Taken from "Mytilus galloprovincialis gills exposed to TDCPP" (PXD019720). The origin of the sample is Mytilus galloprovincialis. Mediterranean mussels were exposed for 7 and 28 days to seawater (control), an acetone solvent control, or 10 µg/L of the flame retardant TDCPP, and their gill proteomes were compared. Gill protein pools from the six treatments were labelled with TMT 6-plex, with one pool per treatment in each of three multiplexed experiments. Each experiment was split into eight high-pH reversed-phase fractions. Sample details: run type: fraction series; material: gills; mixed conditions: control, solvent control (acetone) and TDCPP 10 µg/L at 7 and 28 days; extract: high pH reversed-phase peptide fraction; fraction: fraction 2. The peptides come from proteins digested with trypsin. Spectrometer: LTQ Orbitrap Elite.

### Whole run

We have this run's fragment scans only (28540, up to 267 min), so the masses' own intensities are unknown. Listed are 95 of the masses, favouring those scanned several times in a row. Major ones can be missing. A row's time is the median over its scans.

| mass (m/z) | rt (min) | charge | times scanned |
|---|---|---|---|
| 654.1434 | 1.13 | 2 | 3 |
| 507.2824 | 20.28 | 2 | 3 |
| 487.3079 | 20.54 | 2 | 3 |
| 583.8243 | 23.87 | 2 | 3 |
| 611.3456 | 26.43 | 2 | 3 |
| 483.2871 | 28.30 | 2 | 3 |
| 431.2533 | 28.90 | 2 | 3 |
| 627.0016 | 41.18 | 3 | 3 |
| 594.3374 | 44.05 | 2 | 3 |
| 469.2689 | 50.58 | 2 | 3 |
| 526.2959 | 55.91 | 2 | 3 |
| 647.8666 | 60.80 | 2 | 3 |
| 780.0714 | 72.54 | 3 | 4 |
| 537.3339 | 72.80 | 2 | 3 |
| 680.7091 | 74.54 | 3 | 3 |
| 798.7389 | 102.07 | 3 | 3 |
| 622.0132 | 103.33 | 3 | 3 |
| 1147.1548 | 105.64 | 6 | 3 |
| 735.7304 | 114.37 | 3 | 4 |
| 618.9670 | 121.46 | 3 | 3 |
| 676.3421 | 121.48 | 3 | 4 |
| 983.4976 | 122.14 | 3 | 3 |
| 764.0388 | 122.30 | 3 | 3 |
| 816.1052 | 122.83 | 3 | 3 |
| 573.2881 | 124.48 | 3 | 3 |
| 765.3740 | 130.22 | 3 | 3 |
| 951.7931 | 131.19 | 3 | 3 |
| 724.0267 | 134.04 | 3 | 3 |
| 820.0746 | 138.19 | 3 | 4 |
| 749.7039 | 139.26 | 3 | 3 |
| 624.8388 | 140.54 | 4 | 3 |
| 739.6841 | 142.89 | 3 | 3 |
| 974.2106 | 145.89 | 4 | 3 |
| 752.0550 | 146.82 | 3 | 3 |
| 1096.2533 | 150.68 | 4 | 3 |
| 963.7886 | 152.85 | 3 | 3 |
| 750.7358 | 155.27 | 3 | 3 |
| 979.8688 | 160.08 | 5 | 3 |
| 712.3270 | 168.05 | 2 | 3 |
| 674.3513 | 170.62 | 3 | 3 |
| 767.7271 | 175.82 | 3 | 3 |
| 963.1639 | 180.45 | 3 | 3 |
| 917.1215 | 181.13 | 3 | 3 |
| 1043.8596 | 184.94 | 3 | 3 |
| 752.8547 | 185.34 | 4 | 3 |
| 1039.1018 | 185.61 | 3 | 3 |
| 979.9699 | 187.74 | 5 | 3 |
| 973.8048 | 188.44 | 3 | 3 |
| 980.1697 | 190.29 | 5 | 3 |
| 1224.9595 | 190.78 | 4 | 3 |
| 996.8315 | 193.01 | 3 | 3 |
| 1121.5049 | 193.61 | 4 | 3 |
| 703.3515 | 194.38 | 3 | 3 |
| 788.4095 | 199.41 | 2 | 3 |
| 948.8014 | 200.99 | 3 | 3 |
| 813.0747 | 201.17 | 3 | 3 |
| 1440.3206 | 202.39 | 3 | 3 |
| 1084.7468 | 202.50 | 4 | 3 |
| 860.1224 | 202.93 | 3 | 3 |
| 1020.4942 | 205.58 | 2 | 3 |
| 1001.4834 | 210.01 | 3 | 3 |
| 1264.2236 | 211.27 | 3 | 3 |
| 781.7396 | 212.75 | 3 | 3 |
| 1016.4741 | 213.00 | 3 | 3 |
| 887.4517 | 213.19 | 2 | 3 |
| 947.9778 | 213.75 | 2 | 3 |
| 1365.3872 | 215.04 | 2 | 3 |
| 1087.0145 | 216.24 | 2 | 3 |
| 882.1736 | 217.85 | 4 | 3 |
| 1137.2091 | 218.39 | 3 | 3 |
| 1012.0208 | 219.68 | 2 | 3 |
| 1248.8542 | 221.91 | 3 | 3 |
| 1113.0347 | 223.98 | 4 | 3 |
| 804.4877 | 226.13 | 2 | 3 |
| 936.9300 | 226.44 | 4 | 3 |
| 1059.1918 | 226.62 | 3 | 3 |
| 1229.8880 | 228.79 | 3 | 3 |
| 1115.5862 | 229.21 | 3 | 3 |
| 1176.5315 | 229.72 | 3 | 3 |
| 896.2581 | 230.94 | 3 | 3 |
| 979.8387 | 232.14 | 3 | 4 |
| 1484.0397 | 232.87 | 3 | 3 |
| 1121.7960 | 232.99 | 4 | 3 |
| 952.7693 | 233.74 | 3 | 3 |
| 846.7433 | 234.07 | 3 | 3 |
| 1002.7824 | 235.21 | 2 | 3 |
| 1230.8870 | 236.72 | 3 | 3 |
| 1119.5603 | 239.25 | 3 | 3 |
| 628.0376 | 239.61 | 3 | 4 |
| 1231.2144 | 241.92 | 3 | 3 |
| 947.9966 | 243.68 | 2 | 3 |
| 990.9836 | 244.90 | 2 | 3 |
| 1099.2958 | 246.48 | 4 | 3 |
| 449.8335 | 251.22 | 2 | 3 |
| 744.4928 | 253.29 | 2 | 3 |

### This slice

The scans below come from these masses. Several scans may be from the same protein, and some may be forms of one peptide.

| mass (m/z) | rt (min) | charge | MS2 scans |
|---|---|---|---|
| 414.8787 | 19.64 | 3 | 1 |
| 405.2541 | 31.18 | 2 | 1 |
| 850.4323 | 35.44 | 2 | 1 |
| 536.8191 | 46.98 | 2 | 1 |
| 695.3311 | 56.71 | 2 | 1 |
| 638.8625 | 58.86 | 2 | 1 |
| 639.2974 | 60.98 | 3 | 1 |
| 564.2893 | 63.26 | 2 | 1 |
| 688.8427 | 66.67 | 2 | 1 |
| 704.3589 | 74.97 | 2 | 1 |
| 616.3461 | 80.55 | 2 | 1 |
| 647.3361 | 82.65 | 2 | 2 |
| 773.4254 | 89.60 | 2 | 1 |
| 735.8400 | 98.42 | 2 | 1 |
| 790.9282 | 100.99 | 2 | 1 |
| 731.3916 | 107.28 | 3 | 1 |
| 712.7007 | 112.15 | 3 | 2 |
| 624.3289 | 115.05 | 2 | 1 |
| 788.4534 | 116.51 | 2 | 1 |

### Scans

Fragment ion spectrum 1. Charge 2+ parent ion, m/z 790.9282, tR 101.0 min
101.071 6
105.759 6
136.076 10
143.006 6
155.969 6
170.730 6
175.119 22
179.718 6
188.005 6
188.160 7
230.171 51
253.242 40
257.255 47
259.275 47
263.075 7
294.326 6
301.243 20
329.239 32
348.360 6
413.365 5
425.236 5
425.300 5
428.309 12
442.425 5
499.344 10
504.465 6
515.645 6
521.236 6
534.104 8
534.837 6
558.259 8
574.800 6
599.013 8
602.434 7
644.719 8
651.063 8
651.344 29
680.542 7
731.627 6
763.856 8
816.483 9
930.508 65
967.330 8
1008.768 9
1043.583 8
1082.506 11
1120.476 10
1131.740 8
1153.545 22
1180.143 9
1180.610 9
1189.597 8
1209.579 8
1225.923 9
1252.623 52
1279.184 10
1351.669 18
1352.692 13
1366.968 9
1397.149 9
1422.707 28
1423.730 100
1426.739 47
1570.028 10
ID: (tmt)-VVASTQDIYAER [high, 99%]
From: Coatomer subunit gamma (MGAL_10B001934, A0A8B6BSR2)
Fragment matches:
101.071 6 immonium Q
105.759 6 unassigned
136.076 10 immonium Y
143.006 6 unassigned
155.969 6 unassigned
170.730 6 unassigned
175.119 22 y1
179.718 6 unassigned
188.005 6 unassigned
188.160 7 unassigned
230.171 51 whole tag
253.242 40 unassigned
257.255 47 unassigned
259.275 47 unassigned
263.075 7 unassigned
294.326 6 unassigned
301.243 20 a1
329.239 32 b1
348.360 6 unassigned
413.365 5 unassigned
425.236 5 unassigned
425.300 5 unassigned
428.309 12 b2
442.425 5 unassigned
499.344 10 b3
504.465 6 unassigned
515.645 6 unassigned
521.236 6 y4-NH3
534.104 8 unassigned
534.837 6 unassigned
558.259 8 unassigned
574.800 6 unassigned
599.013 8 unassigned
602.434 7 unassigned
644.719 8 unassigned
651.063 8 unassigned
651.344 29 y5
680.542 7 unassigned
731.627 6 unassigned
763.856 8 unassigned
816.483 9 unassigned
930.508 65 b7
967.330 8 unassigned
1008.768 9 unassigned
1043.583 8 b8
1082.506 11 y9
1120.476 10 unassigned
1131.740 8 unassigned
1153.545 22 y10
1180.143 9 unassigned
1180.610 9 unassigned
1189.597 8 unassigned
1209.579 8 unassigned
1225.923 9 unassigned
1252.623 52 y11
1279.184 10 unassigned
1351.669 18 unassigned
1352.692 13 unassigned
1366.968 9 unassigned
1397.149 9 unassigned
1422.707 28 unassigned
1423.730 100 unassigned
1426.739 47 unassigned
1570.028 10 unassigned

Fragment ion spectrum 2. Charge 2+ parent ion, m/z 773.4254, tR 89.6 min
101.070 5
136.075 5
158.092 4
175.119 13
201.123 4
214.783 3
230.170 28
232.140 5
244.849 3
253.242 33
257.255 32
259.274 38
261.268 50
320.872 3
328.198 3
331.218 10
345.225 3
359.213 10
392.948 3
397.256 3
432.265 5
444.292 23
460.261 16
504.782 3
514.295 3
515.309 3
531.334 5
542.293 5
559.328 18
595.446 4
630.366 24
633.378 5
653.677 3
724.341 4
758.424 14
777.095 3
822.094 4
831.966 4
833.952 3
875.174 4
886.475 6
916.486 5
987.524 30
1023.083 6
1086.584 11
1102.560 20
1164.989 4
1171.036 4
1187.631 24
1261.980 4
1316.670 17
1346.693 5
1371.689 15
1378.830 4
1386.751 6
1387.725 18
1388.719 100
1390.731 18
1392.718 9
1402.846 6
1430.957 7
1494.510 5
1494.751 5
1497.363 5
ID: (tmt)-ETVAQQTDVLGR [high, 99%]
From: EF-hand domain-containing protein (MGAL_10B021726, A0A8B6FAA7)
Fragment matches:
101.070 5 immonium Q
136.075 5 unassigned
158.092 4 y1-NH3
175.119 13 y1
201.123 4 unassigned
214.783 3 unassigned
230.170 28 whole tag
232.140 5 y2
244.849 3 unassigned
253.242 33 unassigned
257.255 32 unassigned
259.274 38 unassigned
261.268 50 unassigned
320.872 3 unassigned
328.198 3 y3-NH3
331.218 10 a1
345.225 3 y3
359.213 10 b1
392.948 3 unassigned
397.256 3 unassigned
432.265 5 a2
444.292 23 y4
460.261 16 b2
504.782 3 unassigned
514.295 3 unassigned
515.309 3 unassigned
531.334 5 a3
542.293 5 y5-NH3
559.328 18 b3
595.446 4 unassigned
630.366 24 b4
633.378 5 unassigned
653.677 3 unassigned
724.341 4 unassigned
758.424 14 b5
777.095 3 unassigned
822.094 4 unassigned
831.966 4 unassigned
833.952 3 unassigned
875.174 4 unassigned
886.475 6 b6
916.486 5 y8
987.524 30 b7
1023.083 6 unassigned
1086.584 11 y10
1102.560 20 b8
1164.989 4 unassigned
1171.036 4 unassigned
1187.631 24 y11
1261.980 4 unassigned
1316.670 17 unassigned
1346.693 5 unassigned
1371.689 15 unassigned
1378.830 4 unassigned
1386.751 6 unassigned
1387.725 18 unassigned
1388.719 100 unassigned
1390.731 18 unassigned
1392.718 9 unassigned
1402.846 6 unassigned
1430.957 7 unassigned
1494.510 5 unassigned
1494.751 5 unassigned
1497.363 5 unassigned

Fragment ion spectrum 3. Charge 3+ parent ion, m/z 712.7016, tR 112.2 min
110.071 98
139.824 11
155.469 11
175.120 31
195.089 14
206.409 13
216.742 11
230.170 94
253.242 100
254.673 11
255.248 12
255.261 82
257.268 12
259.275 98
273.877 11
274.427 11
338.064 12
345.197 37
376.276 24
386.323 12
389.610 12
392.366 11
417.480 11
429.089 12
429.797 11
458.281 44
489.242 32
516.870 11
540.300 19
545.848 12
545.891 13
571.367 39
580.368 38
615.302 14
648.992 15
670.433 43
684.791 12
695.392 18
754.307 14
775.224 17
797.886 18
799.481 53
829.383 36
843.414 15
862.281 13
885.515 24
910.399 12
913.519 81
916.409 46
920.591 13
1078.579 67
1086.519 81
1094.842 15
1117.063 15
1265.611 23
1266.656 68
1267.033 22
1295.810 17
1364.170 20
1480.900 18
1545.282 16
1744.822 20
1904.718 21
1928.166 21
ID: (tmt)-IDIVENHGLSPQDAENR [high, 98%]
From: EF-hand domain-containing protein (MGAL_10B021726, A0A8B6FAA7)
Fragment matches:
110.071 98 immonium H
139.824 11 unassigned
155.469 11 unassigned
175.120 31 y1
195.089 14 unassigned
206.409 13 unassigned
216.742 11 unassigned
230.170 94 whole tag
253.242 100 unassigned
254.673 11 unassigned
255.248 12 unassigned
255.261 82 unassigned
257.268 12 unassigned
259.275 98 unassigned
273.877 11 unassigned
274.427 11 unassigned
338.064 12 unassigned
345.197 37 unassigned
376.276 24 unassigned
386.323 12 unassigned
389.610 12 unassigned
392.366 11 unassigned
417.480 11 unassigned
429.089 12 unassigned
429.797 11 unassigned
458.281 44 b2
489.242 32 y4
516.870 11 unassigned
540.300 19 unassigned
545.848 12 unassigned
545.891 13 unassigned
571.367 39 b3
580.368 38 unassigned
615.302 14 unassigned
648.992 15 unassigned
670.433 43 b4
684.791 12 unassigned
695.392 18 unassigned
754.307 14 unassigned
775.224 17 unassigned
797.886 18 unassigned
799.481 53 b5
829.383 36 y7
843.414 15 unassigned
862.281 13 unassigned
885.515 24 unassigned
910.399 12 unassigned
913.519 81 b6
916.409 46 y8
920.591 13 unassigned
1078.579 67 unassigned
1086.519 81 y10
1094.842 15 unassigned
1117.063 15 unassigned
1265.611 23 unassigned
1266.656 68 unassigned
1267.033 22 unassigned
1295.810 17 unassigned
1364.170 20 unassigned
1480.900 18 unassigned
1545.282 16 unassigned
1744.822 20 unassigned
1904.718 21 unassigned
1928.166 21 unassigned

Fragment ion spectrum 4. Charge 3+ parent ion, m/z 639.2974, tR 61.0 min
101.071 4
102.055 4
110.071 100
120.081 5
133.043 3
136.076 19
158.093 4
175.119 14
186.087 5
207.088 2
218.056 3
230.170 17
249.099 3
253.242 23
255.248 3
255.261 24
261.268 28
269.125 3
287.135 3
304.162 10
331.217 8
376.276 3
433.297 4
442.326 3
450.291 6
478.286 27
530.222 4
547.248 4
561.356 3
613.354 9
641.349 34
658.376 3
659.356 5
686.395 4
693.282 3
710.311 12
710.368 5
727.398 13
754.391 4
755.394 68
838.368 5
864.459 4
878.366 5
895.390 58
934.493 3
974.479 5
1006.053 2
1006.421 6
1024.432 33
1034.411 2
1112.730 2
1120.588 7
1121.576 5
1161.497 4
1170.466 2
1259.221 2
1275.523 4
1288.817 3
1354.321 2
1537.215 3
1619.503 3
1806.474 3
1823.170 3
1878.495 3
ID: (tmt)-TFYNHEGQYNEER [high, 99%]
From: Uncharacterized protein (MGAL_10B020840, A0A8B6FGP2)
Fragment matches:
101.071 4 immonium Q
102.055 4 immonium E
110.071 100 immonium H
120.081 5 immonium F
133.043 3 unassigned
136.076 19 immonium Y
158.093 4 y1-NH3
175.119 14 y1
186.087 5 int. GQ
207.088 2 unassigned
218.056 3 unassigned
230.170 17 whole tag
249.099 3 unassigned
253.242 23 unassigned
255.248 3 unassigned
255.261 24 unassigned
261.268 28 unassigned
269.125 3 unassigned
287.135 3 y2-NH3
304.162 10 y2
331.217 8 b1
376.276 3 unassigned
433.297 4 unassigned
442.326 3 unassigned
450.291 6 a2
478.286 27 b2
530.222 4 y4-NH3
547.248 4 y4
561.356 3 unassigned
613.354 9 a3
641.349 34 b3
658.376 3 unassigned
659.356 5 unassigned
686.395 4 unassigned
693.282 3 y5-NH3
710.311 12 y5
710.368 5 unassigned
727.398 13 a4
754.391 4 unassigned
755.394 68 b4
838.368 5 y6
864.459 4 unassigned
878.366 5 y7-NH3
895.390 58 y7
934.493 3 unassigned
974.479 5 unassigned
1006.053 2 unassigned
1006.421 6 y8-H2O
1024.432 33 y8
1034.411 2 unassigned
1112.730 2 unassigned
1120.588 7 unassigned
1121.576 5 unassigned
1161.497 4 y9
1170.466 2 unassigned
1259.221 2 unassigned
1275.523 4 y10
1288.817 3 unassigned
1354.321 2 unassigned
1537.215 3 unassigned
1619.503 3 unassigned
1806.474 3 unassigned
1823.170 3 unassigned
1878.495 3 unassigned

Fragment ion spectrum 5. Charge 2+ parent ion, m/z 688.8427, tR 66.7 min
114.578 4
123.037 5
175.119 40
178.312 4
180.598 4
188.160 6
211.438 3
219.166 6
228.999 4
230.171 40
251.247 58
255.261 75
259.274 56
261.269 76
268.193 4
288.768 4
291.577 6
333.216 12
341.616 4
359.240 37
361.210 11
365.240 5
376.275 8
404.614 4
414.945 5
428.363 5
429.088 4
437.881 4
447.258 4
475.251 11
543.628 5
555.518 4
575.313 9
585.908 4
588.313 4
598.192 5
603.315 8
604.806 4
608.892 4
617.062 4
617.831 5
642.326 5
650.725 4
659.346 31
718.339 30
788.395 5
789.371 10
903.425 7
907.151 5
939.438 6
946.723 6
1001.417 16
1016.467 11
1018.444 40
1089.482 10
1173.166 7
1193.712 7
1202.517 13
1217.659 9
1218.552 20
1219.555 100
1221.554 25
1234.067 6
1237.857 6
ID: (tmt)-MNQDANDALR [high, 99%]
From: Uncharacterized protein (MGAL_10B020840, A0A8B6FGP2)
Fragment matches:
114.578 4 unassigned
123.037 5 unassigned
175.119 40 y1
178.312 4 unassigned
180.598 4 unassigned
188.160 6 unassigned
211.438 3 unassigned
219.166 6 unassigned
228.999 4 unassigned
230.171 40 whole tag
251.247 58 unassigned
255.261 75 unassigned
259.274 56 unassigned
261.269 76 unassigned
268.193 4 unassigned
288.768 4 unassigned
291.577 6 unassigned
333.216 12 a1
341.616 4 unassigned
359.240 37 y3
361.210 11 b1
365.240 5 unassigned
376.275 8 unassigned
404.614 4 unassigned
414.945 5 unassigned
428.363 5 unassigned
429.088 4 unassigned
437.881 4 unassigned
447.258 4 a2
475.251 11 b2
543.628 5 unassigned
555.518 4 unassigned
575.313 9 a3
585.908 4 unassigned
588.313 4 y5
598.192 5 unassigned
603.315 8 b3
604.806 4 unassigned
608.892 4 unassigned
617.062 4 unassigned
617.831 5 unassigned
642.326 5 y6-NH3
650.725 4 unassigned
659.346 31 y6
718.339 30 b4
788.395 5 unassigned
789.371 10 b5
903.425 7 b6
907.151 5 unassigned
939.438 6 unassigned
946.723 6 unassigned
1001.417 16 b7-NH3
1016.467 11 y9
1018.444 40 b7
1089.482 10 b8
1173.166 7 unassigned
1193.712 7 unassigned
1202.517 13 unassigned
1217.659 9 unassigned
1218.552 20 unassigned
1219.555 100 unassigned
1221.554 25 unassigned
1234.067 6 unassigned
1237.857 6 unassigned

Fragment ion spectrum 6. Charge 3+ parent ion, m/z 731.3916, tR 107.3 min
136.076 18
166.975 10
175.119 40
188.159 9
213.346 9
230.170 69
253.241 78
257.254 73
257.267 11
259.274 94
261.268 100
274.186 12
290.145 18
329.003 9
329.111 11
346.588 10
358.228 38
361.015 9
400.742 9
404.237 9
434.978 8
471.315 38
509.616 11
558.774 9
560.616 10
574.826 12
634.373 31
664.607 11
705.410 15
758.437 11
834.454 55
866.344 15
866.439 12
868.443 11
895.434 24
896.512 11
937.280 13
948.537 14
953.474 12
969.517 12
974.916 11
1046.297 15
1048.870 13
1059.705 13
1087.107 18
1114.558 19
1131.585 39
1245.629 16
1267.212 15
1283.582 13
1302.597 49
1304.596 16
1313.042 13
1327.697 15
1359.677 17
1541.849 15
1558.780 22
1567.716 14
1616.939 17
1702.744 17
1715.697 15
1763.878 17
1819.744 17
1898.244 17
ID: (tmt)-QLYAEINPEEK(tmt)EDR [high, 99%]
From: MYCBP-associated protein (MGAL_10B006969, A0A8B6BIY8)
Fragment matches:
136.076 18 immonium Y
166.975 10 unassigned
175.119 40 y1
188.159 9 unassigned
213.346 9 unassigned
230.170 69 whole tag
253.241 78 unassigned
257.254 73 unassigned
257.267 11 unassigned
259.274 94 unassigned
261.268 100 unassigned
274.186 12 unassigned
290.145 18 y2
329.003 9 unassigned
329.111 11 unassigned
346.588 10 unassigned
358.228 38 b1
361.015 9 unassigned
400.742 9 unassigned
404.237 9 unassigned
434.978 8 unassigned
471.315 38 b2
509.616 11 unassigned
558.774 9 unassigned
560.616 10 unassigned
574.826 12 unassigned
634.373 31 b3
664.607 11 unassigned
705.410 15 b4
758.437 11 y4-H2O
834.454 55 b5
866.344 15 unassigned
866.439 12 unassigned
868.443 11 unassigned
895.434 24 unassigned
896.512 11 unassigned
937.280 13 unassigned
948.537 14 unassigned
953.474 12 unassigned
969.517 12 unassigned
974.916 11 unassigned
1046.297 15 unassigned
1048.870 13 unassigned
1059.705 13 unassigned
1087.107 18 unassigned
1114.558 19 y7-NH3
1131.585 39 y7
1245.629 16 y8
1267.212 15 unassigned
1283.582 13 unassigned
1302.597 49 unassigned
1304.596 16 unassigned
1313.042 13 unassigned
1327.697 15 unassigned
1359.677 17 unassigned
1541.849 15 unassigned
1558.780 22 y11
1567.716 14 unassigned
1616.939 17 unassigned
1702.744 17 unassigned
1715.697 15 unassigned
1763.878 17 unassigned
1819.744 17 unassigned
1898.244 17 unassigned

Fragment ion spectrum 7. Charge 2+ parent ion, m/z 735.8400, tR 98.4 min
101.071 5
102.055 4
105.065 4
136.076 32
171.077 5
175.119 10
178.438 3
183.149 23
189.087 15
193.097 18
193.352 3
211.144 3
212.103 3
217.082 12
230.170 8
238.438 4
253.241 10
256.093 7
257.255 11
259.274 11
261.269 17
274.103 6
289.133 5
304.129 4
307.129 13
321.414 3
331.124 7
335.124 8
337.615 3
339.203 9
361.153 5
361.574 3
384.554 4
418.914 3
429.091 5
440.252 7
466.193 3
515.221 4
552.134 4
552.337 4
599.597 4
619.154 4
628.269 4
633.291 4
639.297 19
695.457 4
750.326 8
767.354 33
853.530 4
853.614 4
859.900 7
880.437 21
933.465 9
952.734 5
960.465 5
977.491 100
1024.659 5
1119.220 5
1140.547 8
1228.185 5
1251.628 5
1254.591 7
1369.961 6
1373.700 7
ID: SEGGYPIQTMTMR [high, 99%]
From: Blast:Synaptogenesis protein syg-2 (MGAL_10B094531, A0A8B6EGX5)
Fragment matches:
101.071 5 immonium Q
102.055 4 immonium E
105.065 4 unassigned
136.076 32 immonium Y
171.077 5 unassigned
175.119 10 y1
178.438 3 unassigned
183.149 23 int. PI-CO
189.087 15 a2
193.097 18 unassigned
193.352 3 unassigned
211.144 3 int. PI
212.103 3 unassigned
217.082 12 b2
230.170 8 unassigned
238.438 4 unassigned
253.241 10 unassigned
256.093 7 b3-H2O
257.255 11 unassigned
259.274 11 unassigned
261.269 17 unassigned
274.103 6 b3
289.133 5 y2-NH3
304.129 4 unassigned
307.129 13 unassigned
321.414 3 unassigned
331.124 7 b4
335.124 8 unassigned
337.615 3 unassigned
339.203 9 int. PIQ
361.153 5 int. QTM
361.574 3 unassigned
384.554 4 unassigned
418.914 3 unassigned
429.091 5 unassigned
440.252 7 int. PIQT
466.193 3 unassigned
515.221 4 unassigned
552.134 4 unassigned
552.337 4 unassigned
599.597 4 unassigned
619.154 4 unassigned
628.269 4 unassigned
633.291 4 unassigned
639.297 19 y5
695.457 4 unassigned
750.326 8 y6-NH3
767.354 33 y6
853.530 4 unassigned
853.614 4 unassigned
859.900 7 unassigned
880.437 21 y7
933.465 9 unassigned
952.734 5 unassigned
960.465 5 y8-NH3
977.491 100 y8
1024.659 5 unassigned
1119.220 5 unassigned
1140.547 8 y9
1228.185 5 unassigned
1251.628 5 unassigned
1254.591 7 y11
1369.961 6 unassigned
1373.700 7 unassigned

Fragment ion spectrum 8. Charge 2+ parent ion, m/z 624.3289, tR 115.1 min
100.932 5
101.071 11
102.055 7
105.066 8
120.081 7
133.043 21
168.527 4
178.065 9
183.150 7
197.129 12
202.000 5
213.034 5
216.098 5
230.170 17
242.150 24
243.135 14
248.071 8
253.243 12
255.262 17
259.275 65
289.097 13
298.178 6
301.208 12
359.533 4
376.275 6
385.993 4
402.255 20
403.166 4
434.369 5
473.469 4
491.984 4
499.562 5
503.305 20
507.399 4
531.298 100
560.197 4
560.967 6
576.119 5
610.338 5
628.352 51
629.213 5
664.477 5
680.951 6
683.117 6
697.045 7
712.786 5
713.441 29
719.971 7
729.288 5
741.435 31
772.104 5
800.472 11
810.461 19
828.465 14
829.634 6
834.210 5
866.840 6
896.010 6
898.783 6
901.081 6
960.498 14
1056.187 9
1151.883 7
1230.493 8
ID: (tmt)-ATEPISC(cam)QI [medium, 75%]
From: Uncharacterized protein (MGAL_10B009064, A0A8B6CV55), if the peptide is right
Fragment matches:
100.932 5 unassigned
101.071 11 immonium Q
102.055 7 immonium E
105.066 8 unassigned
120.081 7 unassigned
133.043 21 immonium C(cam)
168.527 4 unassigned
178.065 9 unassigned
183.150 7 unassigned
197.129 12 unassigned
202.000 5 unassigned
213.034 5 unassigned
216.098 5 unassigned
230.170 17 whole tag
242.150 24 y2-H2O
243.135 14 y2-NH3
248.071 8 unassigned
253.243 12 unassigned
255.262 17 unassigned
259.275 65 unassigned
289.097 13 unassigned
298.178 6 int. PIS
301.208 12 b1
359.533 4 unassigned
376.275 6 unassigned
385.993 4 unassigned
402.255 20 b2
403.166 4 y3-NH3
434.369 5 unassigned
473.469 4 unassigned
491.984 4 unassigned
499.562 5 unassigned
503.305 20 a3
507.399 4 unassigned
531.298 100 b3
560.197 4 unassigned
560.967 6 unassigned
576.119 5 unassigned
610.338 5 b4-H2O
628.352 51 b4
629.213 5 unassigned
664.477 5 unassigned
680.951 6 unassigned
683.117 6 unassigned
697.045 7 unassigned
712.786 5 unassigned
713.441 29 a5
719.971 7 unassigned
729.288 5 unassigned
741.435 31 b5
772.104 5 unassigned
800.472 11 a6
810.461 19 b6-H2O
828.465 14 b6
829.634 6 unassigned
834.210 5 unassigned
866.840 6 unassigned
896.010 6 unassigned
898.783 6 unassigned
901.081 6 unassigned
960.498 14 unassigned
1056.187 9 unassigned
1151.883 7 unassigned
1230.493 8 unassigned

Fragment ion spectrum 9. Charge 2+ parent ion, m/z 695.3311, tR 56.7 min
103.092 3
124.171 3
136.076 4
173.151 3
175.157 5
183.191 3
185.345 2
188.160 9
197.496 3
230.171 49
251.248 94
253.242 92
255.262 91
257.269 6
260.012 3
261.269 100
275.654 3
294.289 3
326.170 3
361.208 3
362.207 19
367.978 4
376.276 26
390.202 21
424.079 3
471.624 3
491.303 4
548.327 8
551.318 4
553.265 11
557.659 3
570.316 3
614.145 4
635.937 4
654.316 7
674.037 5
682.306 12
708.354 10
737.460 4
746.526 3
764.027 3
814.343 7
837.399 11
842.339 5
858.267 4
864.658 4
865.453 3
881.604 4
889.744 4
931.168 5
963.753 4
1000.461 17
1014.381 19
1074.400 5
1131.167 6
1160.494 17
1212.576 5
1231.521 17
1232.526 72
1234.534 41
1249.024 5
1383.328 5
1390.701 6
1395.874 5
ID: (tmt)-C(cam)YEC(cam)GDK(tmt) [high, 99%]
From: Splicing factor, arginine/serine-rich 7 (MGAL_10B074313, A0A8B6DCD8)
Fragment matches:
103.092 3 unassigned
124.171 3 unassigned
136.076 4 immonium Y
173.151 3 unassigned
175.157 5 unassigned
183.191 3 unassigned
185.345 2 unassigned
188.160 9 unassigned
197.496 3 unassigned
230.171 49 whole tag
251.248 94 unassigned
253.242 92 unassigned
255.262 91 unassigned
257.269 6 unassigned
260.012 3 unassigned
261.269 100 unassigned
275.654 3 unassigned
294.289 3 unassigned
326.170 3 unassigned
361.208 3 unassigned
362.207 19 a1
367.978 4 unassigned
376.276 26 y1
390.202 21 b1
424.079 3 unassigned
471.624 3 unassigned
491.303 4 y2
548.327 8 y3
551.318 4 unassigned
553.265 11 b2
557.659 3 unassigned
570.316 3 unassigned
614.145 4 unassigned
635.937 4 unassigned
654.316 7 a3
674.037 5 unassigned
682.306 12 b3
708.354 10 y4
737.460 4 unassigned
746.526 3 unassigned
764.027 3 unassigned
814.343 7 a4
837.399 11 y5
842.339 5 b4
858.267 4 unassigned
864.658 4 unassigned
865.453 3 unassigned
881.604 4 unassigned
889.744 4 unassigned
931.168 5 unassigned
963.753 4 unassigned
1000.461 17 y6
1014.381 19 b6
1074.400 5 unassigned
1131.167 6 unassigned
1160.494 17 unassigned
1212.576 5 unassigned
1231.521 17 unassigned
1232.526 72 unassigned
1234.534 41 unassigned
1249.024 5 unassigned
1383.328 5 unassigned
1390.701 6 unassigned
1395.874 5 unassigned

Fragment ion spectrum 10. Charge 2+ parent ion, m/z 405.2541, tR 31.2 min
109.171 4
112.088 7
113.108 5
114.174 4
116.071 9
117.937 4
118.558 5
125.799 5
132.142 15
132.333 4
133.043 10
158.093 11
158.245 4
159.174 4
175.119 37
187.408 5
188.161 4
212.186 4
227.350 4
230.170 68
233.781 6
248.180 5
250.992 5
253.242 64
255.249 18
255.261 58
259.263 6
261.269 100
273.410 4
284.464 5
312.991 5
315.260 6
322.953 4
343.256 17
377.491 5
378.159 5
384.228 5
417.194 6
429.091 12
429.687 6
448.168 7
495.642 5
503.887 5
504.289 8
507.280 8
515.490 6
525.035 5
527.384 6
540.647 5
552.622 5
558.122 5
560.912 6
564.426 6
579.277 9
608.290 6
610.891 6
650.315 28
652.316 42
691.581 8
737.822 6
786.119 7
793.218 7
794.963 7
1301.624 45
ID: unidentified

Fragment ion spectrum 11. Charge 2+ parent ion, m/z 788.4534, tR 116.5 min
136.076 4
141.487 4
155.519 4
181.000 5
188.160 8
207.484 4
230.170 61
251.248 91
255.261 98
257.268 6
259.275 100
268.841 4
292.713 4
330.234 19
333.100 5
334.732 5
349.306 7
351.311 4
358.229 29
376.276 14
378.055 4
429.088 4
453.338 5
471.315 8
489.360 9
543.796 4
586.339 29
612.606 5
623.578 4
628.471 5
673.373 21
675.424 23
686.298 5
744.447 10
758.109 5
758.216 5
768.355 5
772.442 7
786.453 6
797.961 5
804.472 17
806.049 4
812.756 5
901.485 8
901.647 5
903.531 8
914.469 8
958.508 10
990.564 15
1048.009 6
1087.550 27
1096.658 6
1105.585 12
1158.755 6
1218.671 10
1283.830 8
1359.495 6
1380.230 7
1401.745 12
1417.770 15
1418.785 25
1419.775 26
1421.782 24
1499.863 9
ID: (tmt)-QLDSVEGELK(tmt) [high, 99%]
From: Oligomycin sensitivity conferral protein (MGAL_10B052237, A0A8B6F8A8)
Fragment matches:
136.076 4 unassigned
141.487 4 unassigned
155.519 4 unassigned
181.000 5 unassigned
188.160 8 unassigned
207.484 4 unassigned
230.170 61 whole tag
251.248 91 unassigned
255.261 98 unassigned
257.268 6 unassigned
259.275 100 unassigned
268.841 4 unassigned
292.713 4 unassigned
330.234 19 a1
333.100 5 unassigned
334.732 5 unassigned
349.306 7 unassigned
351.311 4 unassigned
358.229 29 b1
376.276 14 y1
378.055 4 unassigned
429.088 4 unassigned
453.338 5 unassigned
471.315 8 b2
489.360 9 y2
543.796 4 unassigned
586.339 29 b3
612.606 5 unassigned
623.578 4 unassigned
628.471 5 unassigned
673.373 21 b4
675.424 23 y4
686.298 5 unassigned
744.447 10 a5
758.109 5 unassigned
758.216 5 unassigned
768.355 5 unassigned
772.442 7 b5
786.453 6 y5-H2O
797.961 5 unassigned
804.472 17 y5
806.049 4 unassigned
812.756 5 unassigned
901.485 8 b6
901.647 5 unassigned
903.531 8 y6
914.469 8 unassigned
958.508 10 b7
990.564 15 y7
1048.009 6 unassigned
1087.550 27 b8
1096.658 6 unassigned
1105.585 12 y8
1158.755 6 unassigned
1218.671 10 y9
1283.830 8 unassigned
1359.495 6 unassigned
1380.230 7 unassigned
1401.745 12 unassigned
1417.770 15 unassigned
1418.785 25 unassigned
1419.775 26 unassigned
1421.782 24 unassigned
1499.863 9 unassigned

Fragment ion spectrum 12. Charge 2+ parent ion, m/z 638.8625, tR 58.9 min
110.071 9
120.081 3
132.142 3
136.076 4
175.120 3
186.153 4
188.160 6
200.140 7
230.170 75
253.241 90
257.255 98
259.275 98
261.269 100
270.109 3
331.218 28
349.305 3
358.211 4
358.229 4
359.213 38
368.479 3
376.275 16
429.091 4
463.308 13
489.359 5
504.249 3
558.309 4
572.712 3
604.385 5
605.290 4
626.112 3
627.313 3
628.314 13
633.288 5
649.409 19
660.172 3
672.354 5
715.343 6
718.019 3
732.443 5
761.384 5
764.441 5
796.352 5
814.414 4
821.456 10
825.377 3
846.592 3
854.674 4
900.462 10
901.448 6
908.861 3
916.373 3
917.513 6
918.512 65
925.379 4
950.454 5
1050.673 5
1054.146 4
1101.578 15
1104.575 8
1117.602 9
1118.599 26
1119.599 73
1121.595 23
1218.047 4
ID: (tmt)-EPGDSVSK(tmt) [fairly high, 95%]
From: Coatomer subunit gamma (MGAL_10B001934, A0A8B6BSR2)
Fragment matches:
110.071 9 unassigned
120.081 3 unassigned
132.142 3 unassigned
136.076 4 unassigned
175.120 3 unassigned
186.153 4 unassigned
188.160 6 unassigned
200.140 7 unassigned
230.170 75 whole tag
253.241 90 unassigned
257.255 98 unassigned
259.275 98 unassigned
261.269 100 unassigned
270.109 3 int. PGD
331.218 28 a1
349.305 3 unassigned
358.211 4 unassigned
358.229 4 unassigned
359.213 38 b1
368.479 3 unassigned
376.275 16 y1
429.091 4 unassigned
463.308 13 y2
489.359 5 unassigned
504.249 3 unassigned
558.309 4 unassigned
572.712 3 unassigned
604.385 5 unassigned
605.290 4 unassigned
626.112 3 unassigned
627.313 3 unassigned
628.314 13 b4
633.288 5 unassigned
649.409 19 y4
660.172 3 unassigned
672.354 5 unassigned
715.343 6 b5
718.019 3 unassigned
732.443 5 unassigned
761.384 5 unassigned
764.441 5 y5
796.352 5 unassigned
814.414 4 b6
821.456 10 y6
825.377 3 unassigned
846.592 3 unassigned
854.674 4 unassigned
900.462 10 unassigned
901.448 6 b7
908.861 3 unassigned
916.373 3 unassigned
917.513 6 unassigned
918.512 65 y7
925.379 4 unassigned
950.454 5 unassigned
1050.673 5 unassigned
1054.146 4 unassigned
1101.578 15 unassigned
1104.575 8 unassigned
1117.602 9 unassigned
1118.599 26 unassigned
1119.599 73 unassigned
1121.595 23 unassigned
1218.047 4 unassigned

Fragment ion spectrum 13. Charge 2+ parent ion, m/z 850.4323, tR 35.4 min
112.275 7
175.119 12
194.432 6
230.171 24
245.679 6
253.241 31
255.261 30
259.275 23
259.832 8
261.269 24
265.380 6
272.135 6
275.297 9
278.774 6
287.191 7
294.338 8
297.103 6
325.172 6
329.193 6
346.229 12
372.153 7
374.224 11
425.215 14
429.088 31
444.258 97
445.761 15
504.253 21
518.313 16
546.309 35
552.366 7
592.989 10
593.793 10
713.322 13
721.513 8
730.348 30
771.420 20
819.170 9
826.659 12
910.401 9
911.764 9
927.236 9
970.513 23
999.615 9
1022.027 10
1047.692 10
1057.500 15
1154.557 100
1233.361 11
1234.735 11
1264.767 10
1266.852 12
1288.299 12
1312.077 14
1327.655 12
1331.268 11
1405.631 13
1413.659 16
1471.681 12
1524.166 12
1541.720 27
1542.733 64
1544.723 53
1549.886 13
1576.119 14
ID: (tmt)-GSATPGAAQPESQNR [high, 99%]
From: MYCBP-associated protein (MGAL_10B006969, A0A8B6BIY8)
Fragment matches:
112.275 7 unassigned
175.119 12 y1
194.432 6 unassigned
230.171 24 whole tag
245.679 6 unassigned
253.241 31 unassigned
255.261 30 unassigned
259.275 23 unassigned
259.832 8 unassigned
261.269 24 unassigned
265.380 6 unassigned
272.135 6 y2-NH3
275.297 9 unassigned
278.774 6 unassigned
287.191 7 b1
294.338 8 unassigned
297.103 6 unassigned
325.172 6 unassigned
329.193 6 unassigned
346.229 12 a2
372.153 7 unassigned
374.224 11 b2
425.215 14 int. PGAAQ
429.088 31 unassigned
444.258 97 unassigned
445.761 15 unassigned
504.253 21 y4
518.313 16 a4
546.309 35 b4
552.366 7 unassigned
592.989 10 unassigned
593.793 10 unassigned
713.322 13 y6-NH3
721.513 8 unassigned
730.348 30 y6
771.420 20 b7
819.170 9 unassigned
826.659 12 unassigned
910.401 9 unassigned
911.764 9 unassigned
927.236 9 unassigned
970.513 23 b9
999.615 9 unassigned
1022.027 10 unassigned
1047.692 10 unassigned
1057.500 15 y10
1154.557 100 y11
1233.361 11 unassigned
1234.735 11 unassigned
1264.767 10 unassigned
1266.852 12 unassigned
1288.299 12 unassigned
1312.077 14 unassigned
1327.655 12 unassigned
1331.268 11 unassigned
1405.631 13 unassigned
1413.659 16 y14
1471.681 12 unassigned
1524.166 12 unassigned
1541.720 27 unassigned
1542.733 64 unassigned
1544.723 53 unassigned
1549.886 13 unassigned
1576.119 14 unassigned

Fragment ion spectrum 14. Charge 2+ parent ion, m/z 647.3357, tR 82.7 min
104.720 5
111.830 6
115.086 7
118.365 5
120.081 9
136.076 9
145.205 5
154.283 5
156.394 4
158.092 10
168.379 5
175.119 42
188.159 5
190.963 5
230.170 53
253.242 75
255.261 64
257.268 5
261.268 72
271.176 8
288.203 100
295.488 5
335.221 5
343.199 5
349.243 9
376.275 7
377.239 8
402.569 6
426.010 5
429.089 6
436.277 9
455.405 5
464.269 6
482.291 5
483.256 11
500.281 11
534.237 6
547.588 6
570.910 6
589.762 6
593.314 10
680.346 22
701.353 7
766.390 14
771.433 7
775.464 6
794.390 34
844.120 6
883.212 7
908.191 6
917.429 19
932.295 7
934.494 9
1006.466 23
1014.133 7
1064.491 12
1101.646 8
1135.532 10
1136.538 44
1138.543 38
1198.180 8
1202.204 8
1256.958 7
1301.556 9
ID: (tmt)-FSESNPDLR [high, 99%]
From: Uncharacterized protein (MGAL_10B020840, A0A8B6FGP2)
Fragment matches:
104.720 5 unassigned
111.830 6 unassigned
115.086 7 unassigned
118.365 5 unassigned
120.081 9 immonium F
136.076 9 unassigned
145.205 5 unassigned
154.283 5 unassigned
156.394 4 unassigned
158.092 10 y1-NH3
168.379 5 unassigned
175.119 42 y1
188.159 5 unassigned
190.963 5 unassigned
230.170 53 whole tag
253.242 75 unassigned
255.261 64 unassigned
257.268 5 unassigned
261.268 72 unassigned
271.176 8 y2-NH3
288.203 100 y2
295.488 5 unassigned
335.221 5 unassigned
343.199 5 unassigned
349.243 9 a1
376.275 7 unassigned
377.239 8 b1
402.569 6 unassigned
426.010 5 unassigned
429.089 6 unassigned
436.277 9 a2
455.405 5 unassigned
464.269 6 b2
482.291 5 unassigned
483.256 11 y4-NH3
500.281 11 y4
534.237 6 unassigned
547.588 6 unassigned
570.910 6 unassigned
589.762 6 unassigned
593.314 10 b3
680.346 22 b4
701.353 7 y6
766.390 14 a5
771.433 7 unassigned
775.464 6 unassigned
794.390 34 b5
844.120 6 unassigned
883.212 7 unassigned
908.191 6 unassigned
917.429 19 y8
932.295 7 unassigned
934.494 9 unassigned
1006.466 23 b7
1014.133 7 unassigned
1064.491 12 unassigned
1101.646 8 unassigned
1135.532 10 unassigned
1136.538 44 unassigned
1138.543 38 unassigned
1198.180 8 unassigned
1202.204 8 unassigned
1256.958 7 unassigned
1301.556 9 unassigned

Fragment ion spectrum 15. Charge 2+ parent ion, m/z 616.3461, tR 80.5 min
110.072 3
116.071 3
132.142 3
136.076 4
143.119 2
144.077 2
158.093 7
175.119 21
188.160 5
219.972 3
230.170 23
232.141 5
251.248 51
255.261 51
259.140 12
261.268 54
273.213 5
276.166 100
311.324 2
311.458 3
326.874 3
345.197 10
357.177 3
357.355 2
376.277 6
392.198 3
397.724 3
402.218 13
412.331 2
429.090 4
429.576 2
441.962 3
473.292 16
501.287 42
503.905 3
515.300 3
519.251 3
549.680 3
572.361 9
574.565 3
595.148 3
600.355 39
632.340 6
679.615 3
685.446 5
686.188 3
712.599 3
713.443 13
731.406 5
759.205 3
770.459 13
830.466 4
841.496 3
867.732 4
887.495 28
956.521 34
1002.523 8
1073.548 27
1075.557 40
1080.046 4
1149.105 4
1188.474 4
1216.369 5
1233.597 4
ID: (tmt)-DGVVLGADTR [high, 99%]
From: Proteasome subunit beta (MGAL_10B066744, A0A8B6G181)
Fragment matches:
110.072 3 unassigned
116.071 3 unassigned
132.142 3 unassigned
136.076 4 unassigned
143.119 2 unassigned
144.077 2 unassigned
158.093 7 y1-NH3
175.119 21 y1
188.160 5 unassigned
219.972 3 unassigned
230.170 23 whole tag
232.141 5 unassigned
251.248 51 unassigned
255.261 51 unassigned
259.140 12 y2-NH3
261.268 54 unassigned
273.213 5 unassigned
276.166 100 y2
311.324 2 unassigned
311.458 3 unassigned
326.874 3 unassigned
345.197 10 b1
357.177 3 int. LGAD
357.355 2 unassigned
376.277 6 unassigned
392.198 3 unassigned
397.724 3 unassigned
402.218 13 b2
412.331 2 unassigned
429.090 4 unassigned
429.576 2 unassigned
441.962 3 unassigned
473.292 16 a3
501.287 42 b3
503.905 3 unassigned
515.300 3 unassigned
519.251 3 y5
549.680 3 unassigned
572.361 9 a4
574.565 3 unassigned
595.148 3 unassigned
600.355 39 b4
632.340 6 y6
679.615 3 unassigned
685.446 5 a5
686.188 3 unassigned
712.599 3 unassigned
713.443 13 b5
731.406 5 y7
759.205 3 unassigned
770.459 13 b6
830.466 4 y8
841.496 3 b7
867.732 4 unassigned
887.495 28 y9
956.521 34 b8
1002.523 8 unassigned
1073.548 27 unassigned
1075.557 40 unassigned
1080.046 4 unassigned
1149.105 4 unassigned
1188.474 4 unassigned
1216.369 5 unassigned
1233.597 4 unassigned

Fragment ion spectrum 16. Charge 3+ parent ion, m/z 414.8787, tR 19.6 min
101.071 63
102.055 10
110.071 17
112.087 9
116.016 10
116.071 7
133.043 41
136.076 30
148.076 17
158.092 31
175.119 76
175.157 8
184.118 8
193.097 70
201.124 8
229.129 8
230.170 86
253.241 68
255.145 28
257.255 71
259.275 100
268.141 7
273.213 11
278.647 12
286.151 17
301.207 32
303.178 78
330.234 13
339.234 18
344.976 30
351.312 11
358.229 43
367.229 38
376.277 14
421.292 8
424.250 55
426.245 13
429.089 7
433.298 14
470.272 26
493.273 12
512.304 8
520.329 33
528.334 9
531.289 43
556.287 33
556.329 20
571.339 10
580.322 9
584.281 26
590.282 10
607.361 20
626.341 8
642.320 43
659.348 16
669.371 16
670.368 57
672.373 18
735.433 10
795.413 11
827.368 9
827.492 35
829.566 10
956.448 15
ID: (tmt)-HGC(cam)QDIGAR [high, 99%]
From: IMP dehydrogenase (MGAL_10B030370, A0A8B6DU64)
Fragment matches:
101.071 63 immonium Q
102.055 10 unassigned
110.071 17 immonium H
112.087 9 immonium R-NH3
116.016 10 unassigned
116.071 7 unassigned
133.043 41 immonium C(cam)
136.076 30 unassigned
148.076 17 unassigned
158.092 31 y1-NH3
175.119 76 y1
175.157 8 unassigned
184.118 8 b1²⁺
193.097 70 unassigned
201.124 8 unassigned
229.129 8 y2-NH3
230.170 86 whole tag
253.241 68 unassigned
255.145 28 unassigned
257.255 71 unassigned
259.275 100 unassigned
268.141 7 unassigned
273.213 11 unassigned
278.647 12 unassigned
286.151 17 y3-NH3
301.207 32 unassigned
303.178 78 y3
330.234 13 unassigned
339.234 18 a1
344.976 30 unassigned
351.312 11 unassigned
358.229 43 unassigned
367.229 38 b1
376.277 14 unassigned
421.292 8 unassigned
424.250 55 b2
426.245 13 unassigned
429.089 7 unassigned
433.298 14 unassigned
470.272 26 unassigned
493.273 12 unassigned
512.304 8 unassigned
520.329 33 unassigned
528.334 9 unassigned
531.289 43 y5
556.287 33 a3
556.329 20 unassigned
571.339 10 unassigned
580.322 9 unassigned
584.281 26 b3
590.282 10 unassigned
607.361 20 unassigned
626.341 8 unassigned
642.320 43 y6-NH3
659.348 16 y6
669.371 16 unassigned
670.368 57 unassigned
672.373 18 unassigned
735.433 10 unassigned
795.413 11 unassigned
827.368 9 b5
827.492 35 unassigned
829.566 10 unassigned
956.448 15 unassigned

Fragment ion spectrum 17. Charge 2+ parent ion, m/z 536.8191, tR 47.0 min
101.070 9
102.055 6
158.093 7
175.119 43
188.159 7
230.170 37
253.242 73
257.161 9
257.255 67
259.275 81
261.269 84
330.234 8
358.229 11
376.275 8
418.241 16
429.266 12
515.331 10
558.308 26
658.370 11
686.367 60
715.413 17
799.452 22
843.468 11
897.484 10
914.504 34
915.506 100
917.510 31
ID: (tmt)-QAEQIVR [high, 99%]
From: MYCBP-associated protein (MGAL_10B006969, A0A8B6BIY8)
Fragment matches:
101.070 9 immonium Q
102.055 6 immonium E
158.093 7 y1-NH3
175.119 43 y1
188.159 7 unassigned
230.170 37 whole tag
253.242 73 unassigned
257.161 9 y2-NH3
257.255 67 unassigned
259.275 81 unassigned
261.269 84 unassigned
330.234 8 a1
358.229 11 b1
376.275 8 unassigned
418.241 16 unassigned
429.266 12 b2
515.331 10 y4
558.308 26 b3
658.370 11 a4
686.367 60 b4
715.413 17 y6
799.452 22 b5
843.468 11 unassigned
897.484 10 unassigned
914.504 34 unassigned
915.506 100 unassigned
917.510 31 unassigned

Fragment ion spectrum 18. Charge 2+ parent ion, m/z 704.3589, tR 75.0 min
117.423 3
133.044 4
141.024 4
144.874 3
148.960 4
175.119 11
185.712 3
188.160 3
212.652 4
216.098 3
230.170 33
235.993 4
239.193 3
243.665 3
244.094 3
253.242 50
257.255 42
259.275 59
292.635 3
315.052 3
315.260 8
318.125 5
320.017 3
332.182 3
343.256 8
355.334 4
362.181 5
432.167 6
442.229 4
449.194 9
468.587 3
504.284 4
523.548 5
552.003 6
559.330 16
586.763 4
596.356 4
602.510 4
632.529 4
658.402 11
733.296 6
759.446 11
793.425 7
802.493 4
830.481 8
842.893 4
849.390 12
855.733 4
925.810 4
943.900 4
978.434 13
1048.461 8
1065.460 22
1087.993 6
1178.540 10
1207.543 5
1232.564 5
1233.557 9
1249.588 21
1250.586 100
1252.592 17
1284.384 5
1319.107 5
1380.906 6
ID: (tmt)-LSEVTAENC(cam)R [high, 99%]
From: GPR158/179 extracellular domain-containing protein (MGAL_10B008143, A0A8B6F1F9)
Fragment matches:
117.423 3 unassigned
133.044 4 immonium C(cam)
141.024 4 unassigned
144.874 3 unassigned
148.960 4 unassigned
175.119 11 y1
185.712 3 unassigned
188.160 3 unassigned
212.652 4 unassigned
216.098 3 unassigned
230.170 33 whole tag
235.993 4 unassigned
239.193 3 unassigned
243.665 3 unassigned
244.094 3 unassigned
253.242 50 unassigned
257.255 42 unassigned
259.275 59 unassigned
292.635 3 unassigned
315.052 3 unassigned
315.260 8 a1
318.125 5 y2-NH3
320.017 3 unassigned
332.182 3 unassigned
343.256 8 b1
355.334 4 unassigned
362.181 5 unassigned
432.167 6 y3-NH3
442.229 4 unassigned
449.194 9 y3
468.587 3 unassigned
504.284 4 unassigned
523.548 5 unassigned
552.003 6 unassigned
559.330 16 b3
586.763 4 unassigned
596.356 4 unassigned
602.510 4 unassigned
632.529 4 unassigned
658.402 11 b4
733.296 6 y6-NH3
759.446 11 b5
793.425 7 unassigned
802.493 4 a6
830.481 8 b6
842.893 4 unassigned
849.390 12 y7
855.733 4 unassigned
925.810 4 unassigned
943.900 4 unassigned
978.434 13 y8
1048.461 8 unassigned
1065.460 22 y9
1087.993 6 unassigned
1178.540 10 unassigned
1207.543 5 unassigned
1232.564 5 unassigned
1233.557 9 unassigned
1249.588 21 unassigned
1250.586 100 unassigned
1252.592 17 unassigned
1284.384 5 unassigned
1319.107 5 unassigned
1380.906 6 unassigned

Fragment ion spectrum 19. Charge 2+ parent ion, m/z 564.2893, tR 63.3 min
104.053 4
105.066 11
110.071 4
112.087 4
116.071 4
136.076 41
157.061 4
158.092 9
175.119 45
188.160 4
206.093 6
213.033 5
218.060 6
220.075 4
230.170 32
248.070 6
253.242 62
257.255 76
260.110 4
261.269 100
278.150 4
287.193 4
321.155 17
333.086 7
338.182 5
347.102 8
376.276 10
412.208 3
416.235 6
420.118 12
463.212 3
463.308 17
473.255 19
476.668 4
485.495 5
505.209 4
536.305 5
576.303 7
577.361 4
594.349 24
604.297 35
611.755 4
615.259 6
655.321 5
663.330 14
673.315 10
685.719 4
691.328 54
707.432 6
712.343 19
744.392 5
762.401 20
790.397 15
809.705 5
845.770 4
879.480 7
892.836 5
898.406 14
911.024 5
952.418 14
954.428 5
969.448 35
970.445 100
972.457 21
ID: (tmt)-GEGMSVYR [high, 99%]
From: DnaJ homolog subfamily A member 2 (MGAL_10B049415, A0A8B6CJG7)
Fragment matches:
104.053 4 immonium M
105.066 11 unassigned
110.071 4 unassigned
112.087 4 immonium R-NH3
116.071 4 unassigned
136.076 41 immonium Y
157.061 4 unassigned
158.092 9 y1-NH3
175.119 45 y1
188.160 4 unassigned
206.093 6 unassigned
213.033 5 unassigned
218.060 6 unassigned
220.075 4 unassigned
230.170 32 whole tag
248.070 6 unassigned
253.242 62 unassigned
257.255 76 unassigned
260.110 4 unassigned
261.269 100 unassigned
278.150 4 unassigned
287.193 4 b1
321.155 17 y2-NH3
333.086 7 unassigned
338.182 5 y2
347.102 8 unassigned
376.276 10 unassigned
412.208 3 unassigned
416.235 6 b2
420.118 12 unassigned
463.212 3 unassigned
463.308 17 unassigned
473.255 19 b3
476.668 4 unassigned
485.495 5 unassigned
505.209 4 unassigned
536.305 5 unassigned
576.303 7 a4
577.361 4 unassigned
594.349 24 unassigned
604.297 35 b4
611.755 4 unassigned
615.259 6 unassigned
655.321 5 y5
663.330 14 a5
673.315 10 b5-H2O
685.719 4 unassigned
691.328 54 b5
707.432 6 unassigned
712.343 19 y6
744.392 5 unassigned
762.401 20 a6
790.397 15 b6
809.705 5 unassigned
845.770 4 unassigned
879.480 7 unassigned
892.836 5 unassigned
898.406 14 unassigned
911.024 5 unassigned
952.418 14 unassigned
954.428 5 unassigned
969.448 35 unassigned
970.445 100 unassigned
972.457 21 unassigned

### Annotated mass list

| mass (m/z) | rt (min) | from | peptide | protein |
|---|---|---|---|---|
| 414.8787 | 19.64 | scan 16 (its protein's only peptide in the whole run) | (tmt)-HGC(cam)QDIGAR | IMP dehydrogenase (A0A8B6DU64) (rests on one peptide) |
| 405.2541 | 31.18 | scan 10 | no label | - |
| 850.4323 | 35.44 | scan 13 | (tmt)-GSATPGAAQPESQNR | MYCBP-associated protein (A0A8B6BIY8) |
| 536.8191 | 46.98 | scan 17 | (tmt)-QAEQIVR | MYCBP-associated protein (A0A8B6BIY8) |
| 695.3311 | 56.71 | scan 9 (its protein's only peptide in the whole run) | (tmt)-C(cam)YEC(cam)GDK(tmt) | Splicing factor, arginine/serine-rich 7 (A0A8B6DCD8) (rests on one peptide) |
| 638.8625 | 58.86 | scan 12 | (tmt)-EPGDSVSK(tmt) | Coatomer subunit gamma (A0A8B6BSR2) |
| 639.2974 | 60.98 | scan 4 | (tmt)-TFYNHEGQYNEER | Uncharacterized protein (A0A8B6FGP2) |
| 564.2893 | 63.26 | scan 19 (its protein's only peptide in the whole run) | (tmt)-GEGMSVYR | DnaJ homolog subfamily A member 2 (A0A8B6CJG7) (rests on one peptide) |
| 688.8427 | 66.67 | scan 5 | (tmt)-MNQDANDALR | Uncharacterized protein (A0A8B6FGP2) |
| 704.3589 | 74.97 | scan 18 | (tmt)-LSEVTAENC(cam)R | GPR158/179 extracellular domain-containing protein (A0A8B6F1F9) |
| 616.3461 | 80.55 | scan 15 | (tmt)-DGVVLGADTR | Proteasome subunit beta (A0A8B6G181) |
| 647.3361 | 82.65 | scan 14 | (tmt)-FSESNPDLR | Uncharacterized protein (A0A8B6FGP2) |
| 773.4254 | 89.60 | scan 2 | (tmt)-ETVAQQTDVLGR | EF-hand domain-containing protein (A0A8B6FAA7) |
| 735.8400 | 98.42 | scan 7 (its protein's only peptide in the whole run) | SEGGYPIQTMTMR | Blast:Synaptogenesis protein syg-2 (A0A8B6EGX5) (rests on one peptide) |
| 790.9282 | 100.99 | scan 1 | (tmt)-VVASTQDIYAER | Coatomer subunit gamma (A0A8B6BSR2) |
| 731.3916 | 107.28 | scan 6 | (tmt)-QLYAEINPEEK(tmt)EDR | MYCBP-associated protein (A0A8B6BIY8) |
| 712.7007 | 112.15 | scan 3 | (tmt)-IDIVENHGLSPQDAENR | EF-hand domain-containing protein (A0A8B6FAA7) |
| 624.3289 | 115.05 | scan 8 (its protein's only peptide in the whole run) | (tmt)-ATEPISC(cam)QI (uncertain) | Uncharacterized protein (A0A8B6CV55), if the peptide is right (rests on one peptide) |
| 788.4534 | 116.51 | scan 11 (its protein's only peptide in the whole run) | (tmt)-QLDSVEGELK(tmt) | Oligomycin sensitivity conferral protein (A0A8B6F8A8) (rests on one peptide) |

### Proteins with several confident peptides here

- Scans 1 and 12: 2 peptides of Coatomer subunit gamma (MGAL_10B001934, A0A8B6BSR2). These scans cover residues 593-600 and 605-616 of its 874 residues.
- Scans 2 and 3: 2 peptides of EF-hand domain-containing protein (MGAL_10B021726, A0A8B6FAA7). These scans cover residues 1087-1103 and 1106-1117 of its 1535 residues.
- Scans 4, 5 and 14: 3 peptides of Uncharacterized protein (MGAL_10B020840, A0A8B6FGP2). These scans cover residues 428-440, 485-494 and 791-799 of its 820 residues.
- Scans 6, 13 and 17: 3 peptides of MYCBP-associated protein (MGAL_10B006969, A0A8B6BIY8). These scans cover residues 569-575, 624-637 and 814-828 of its 888 residues.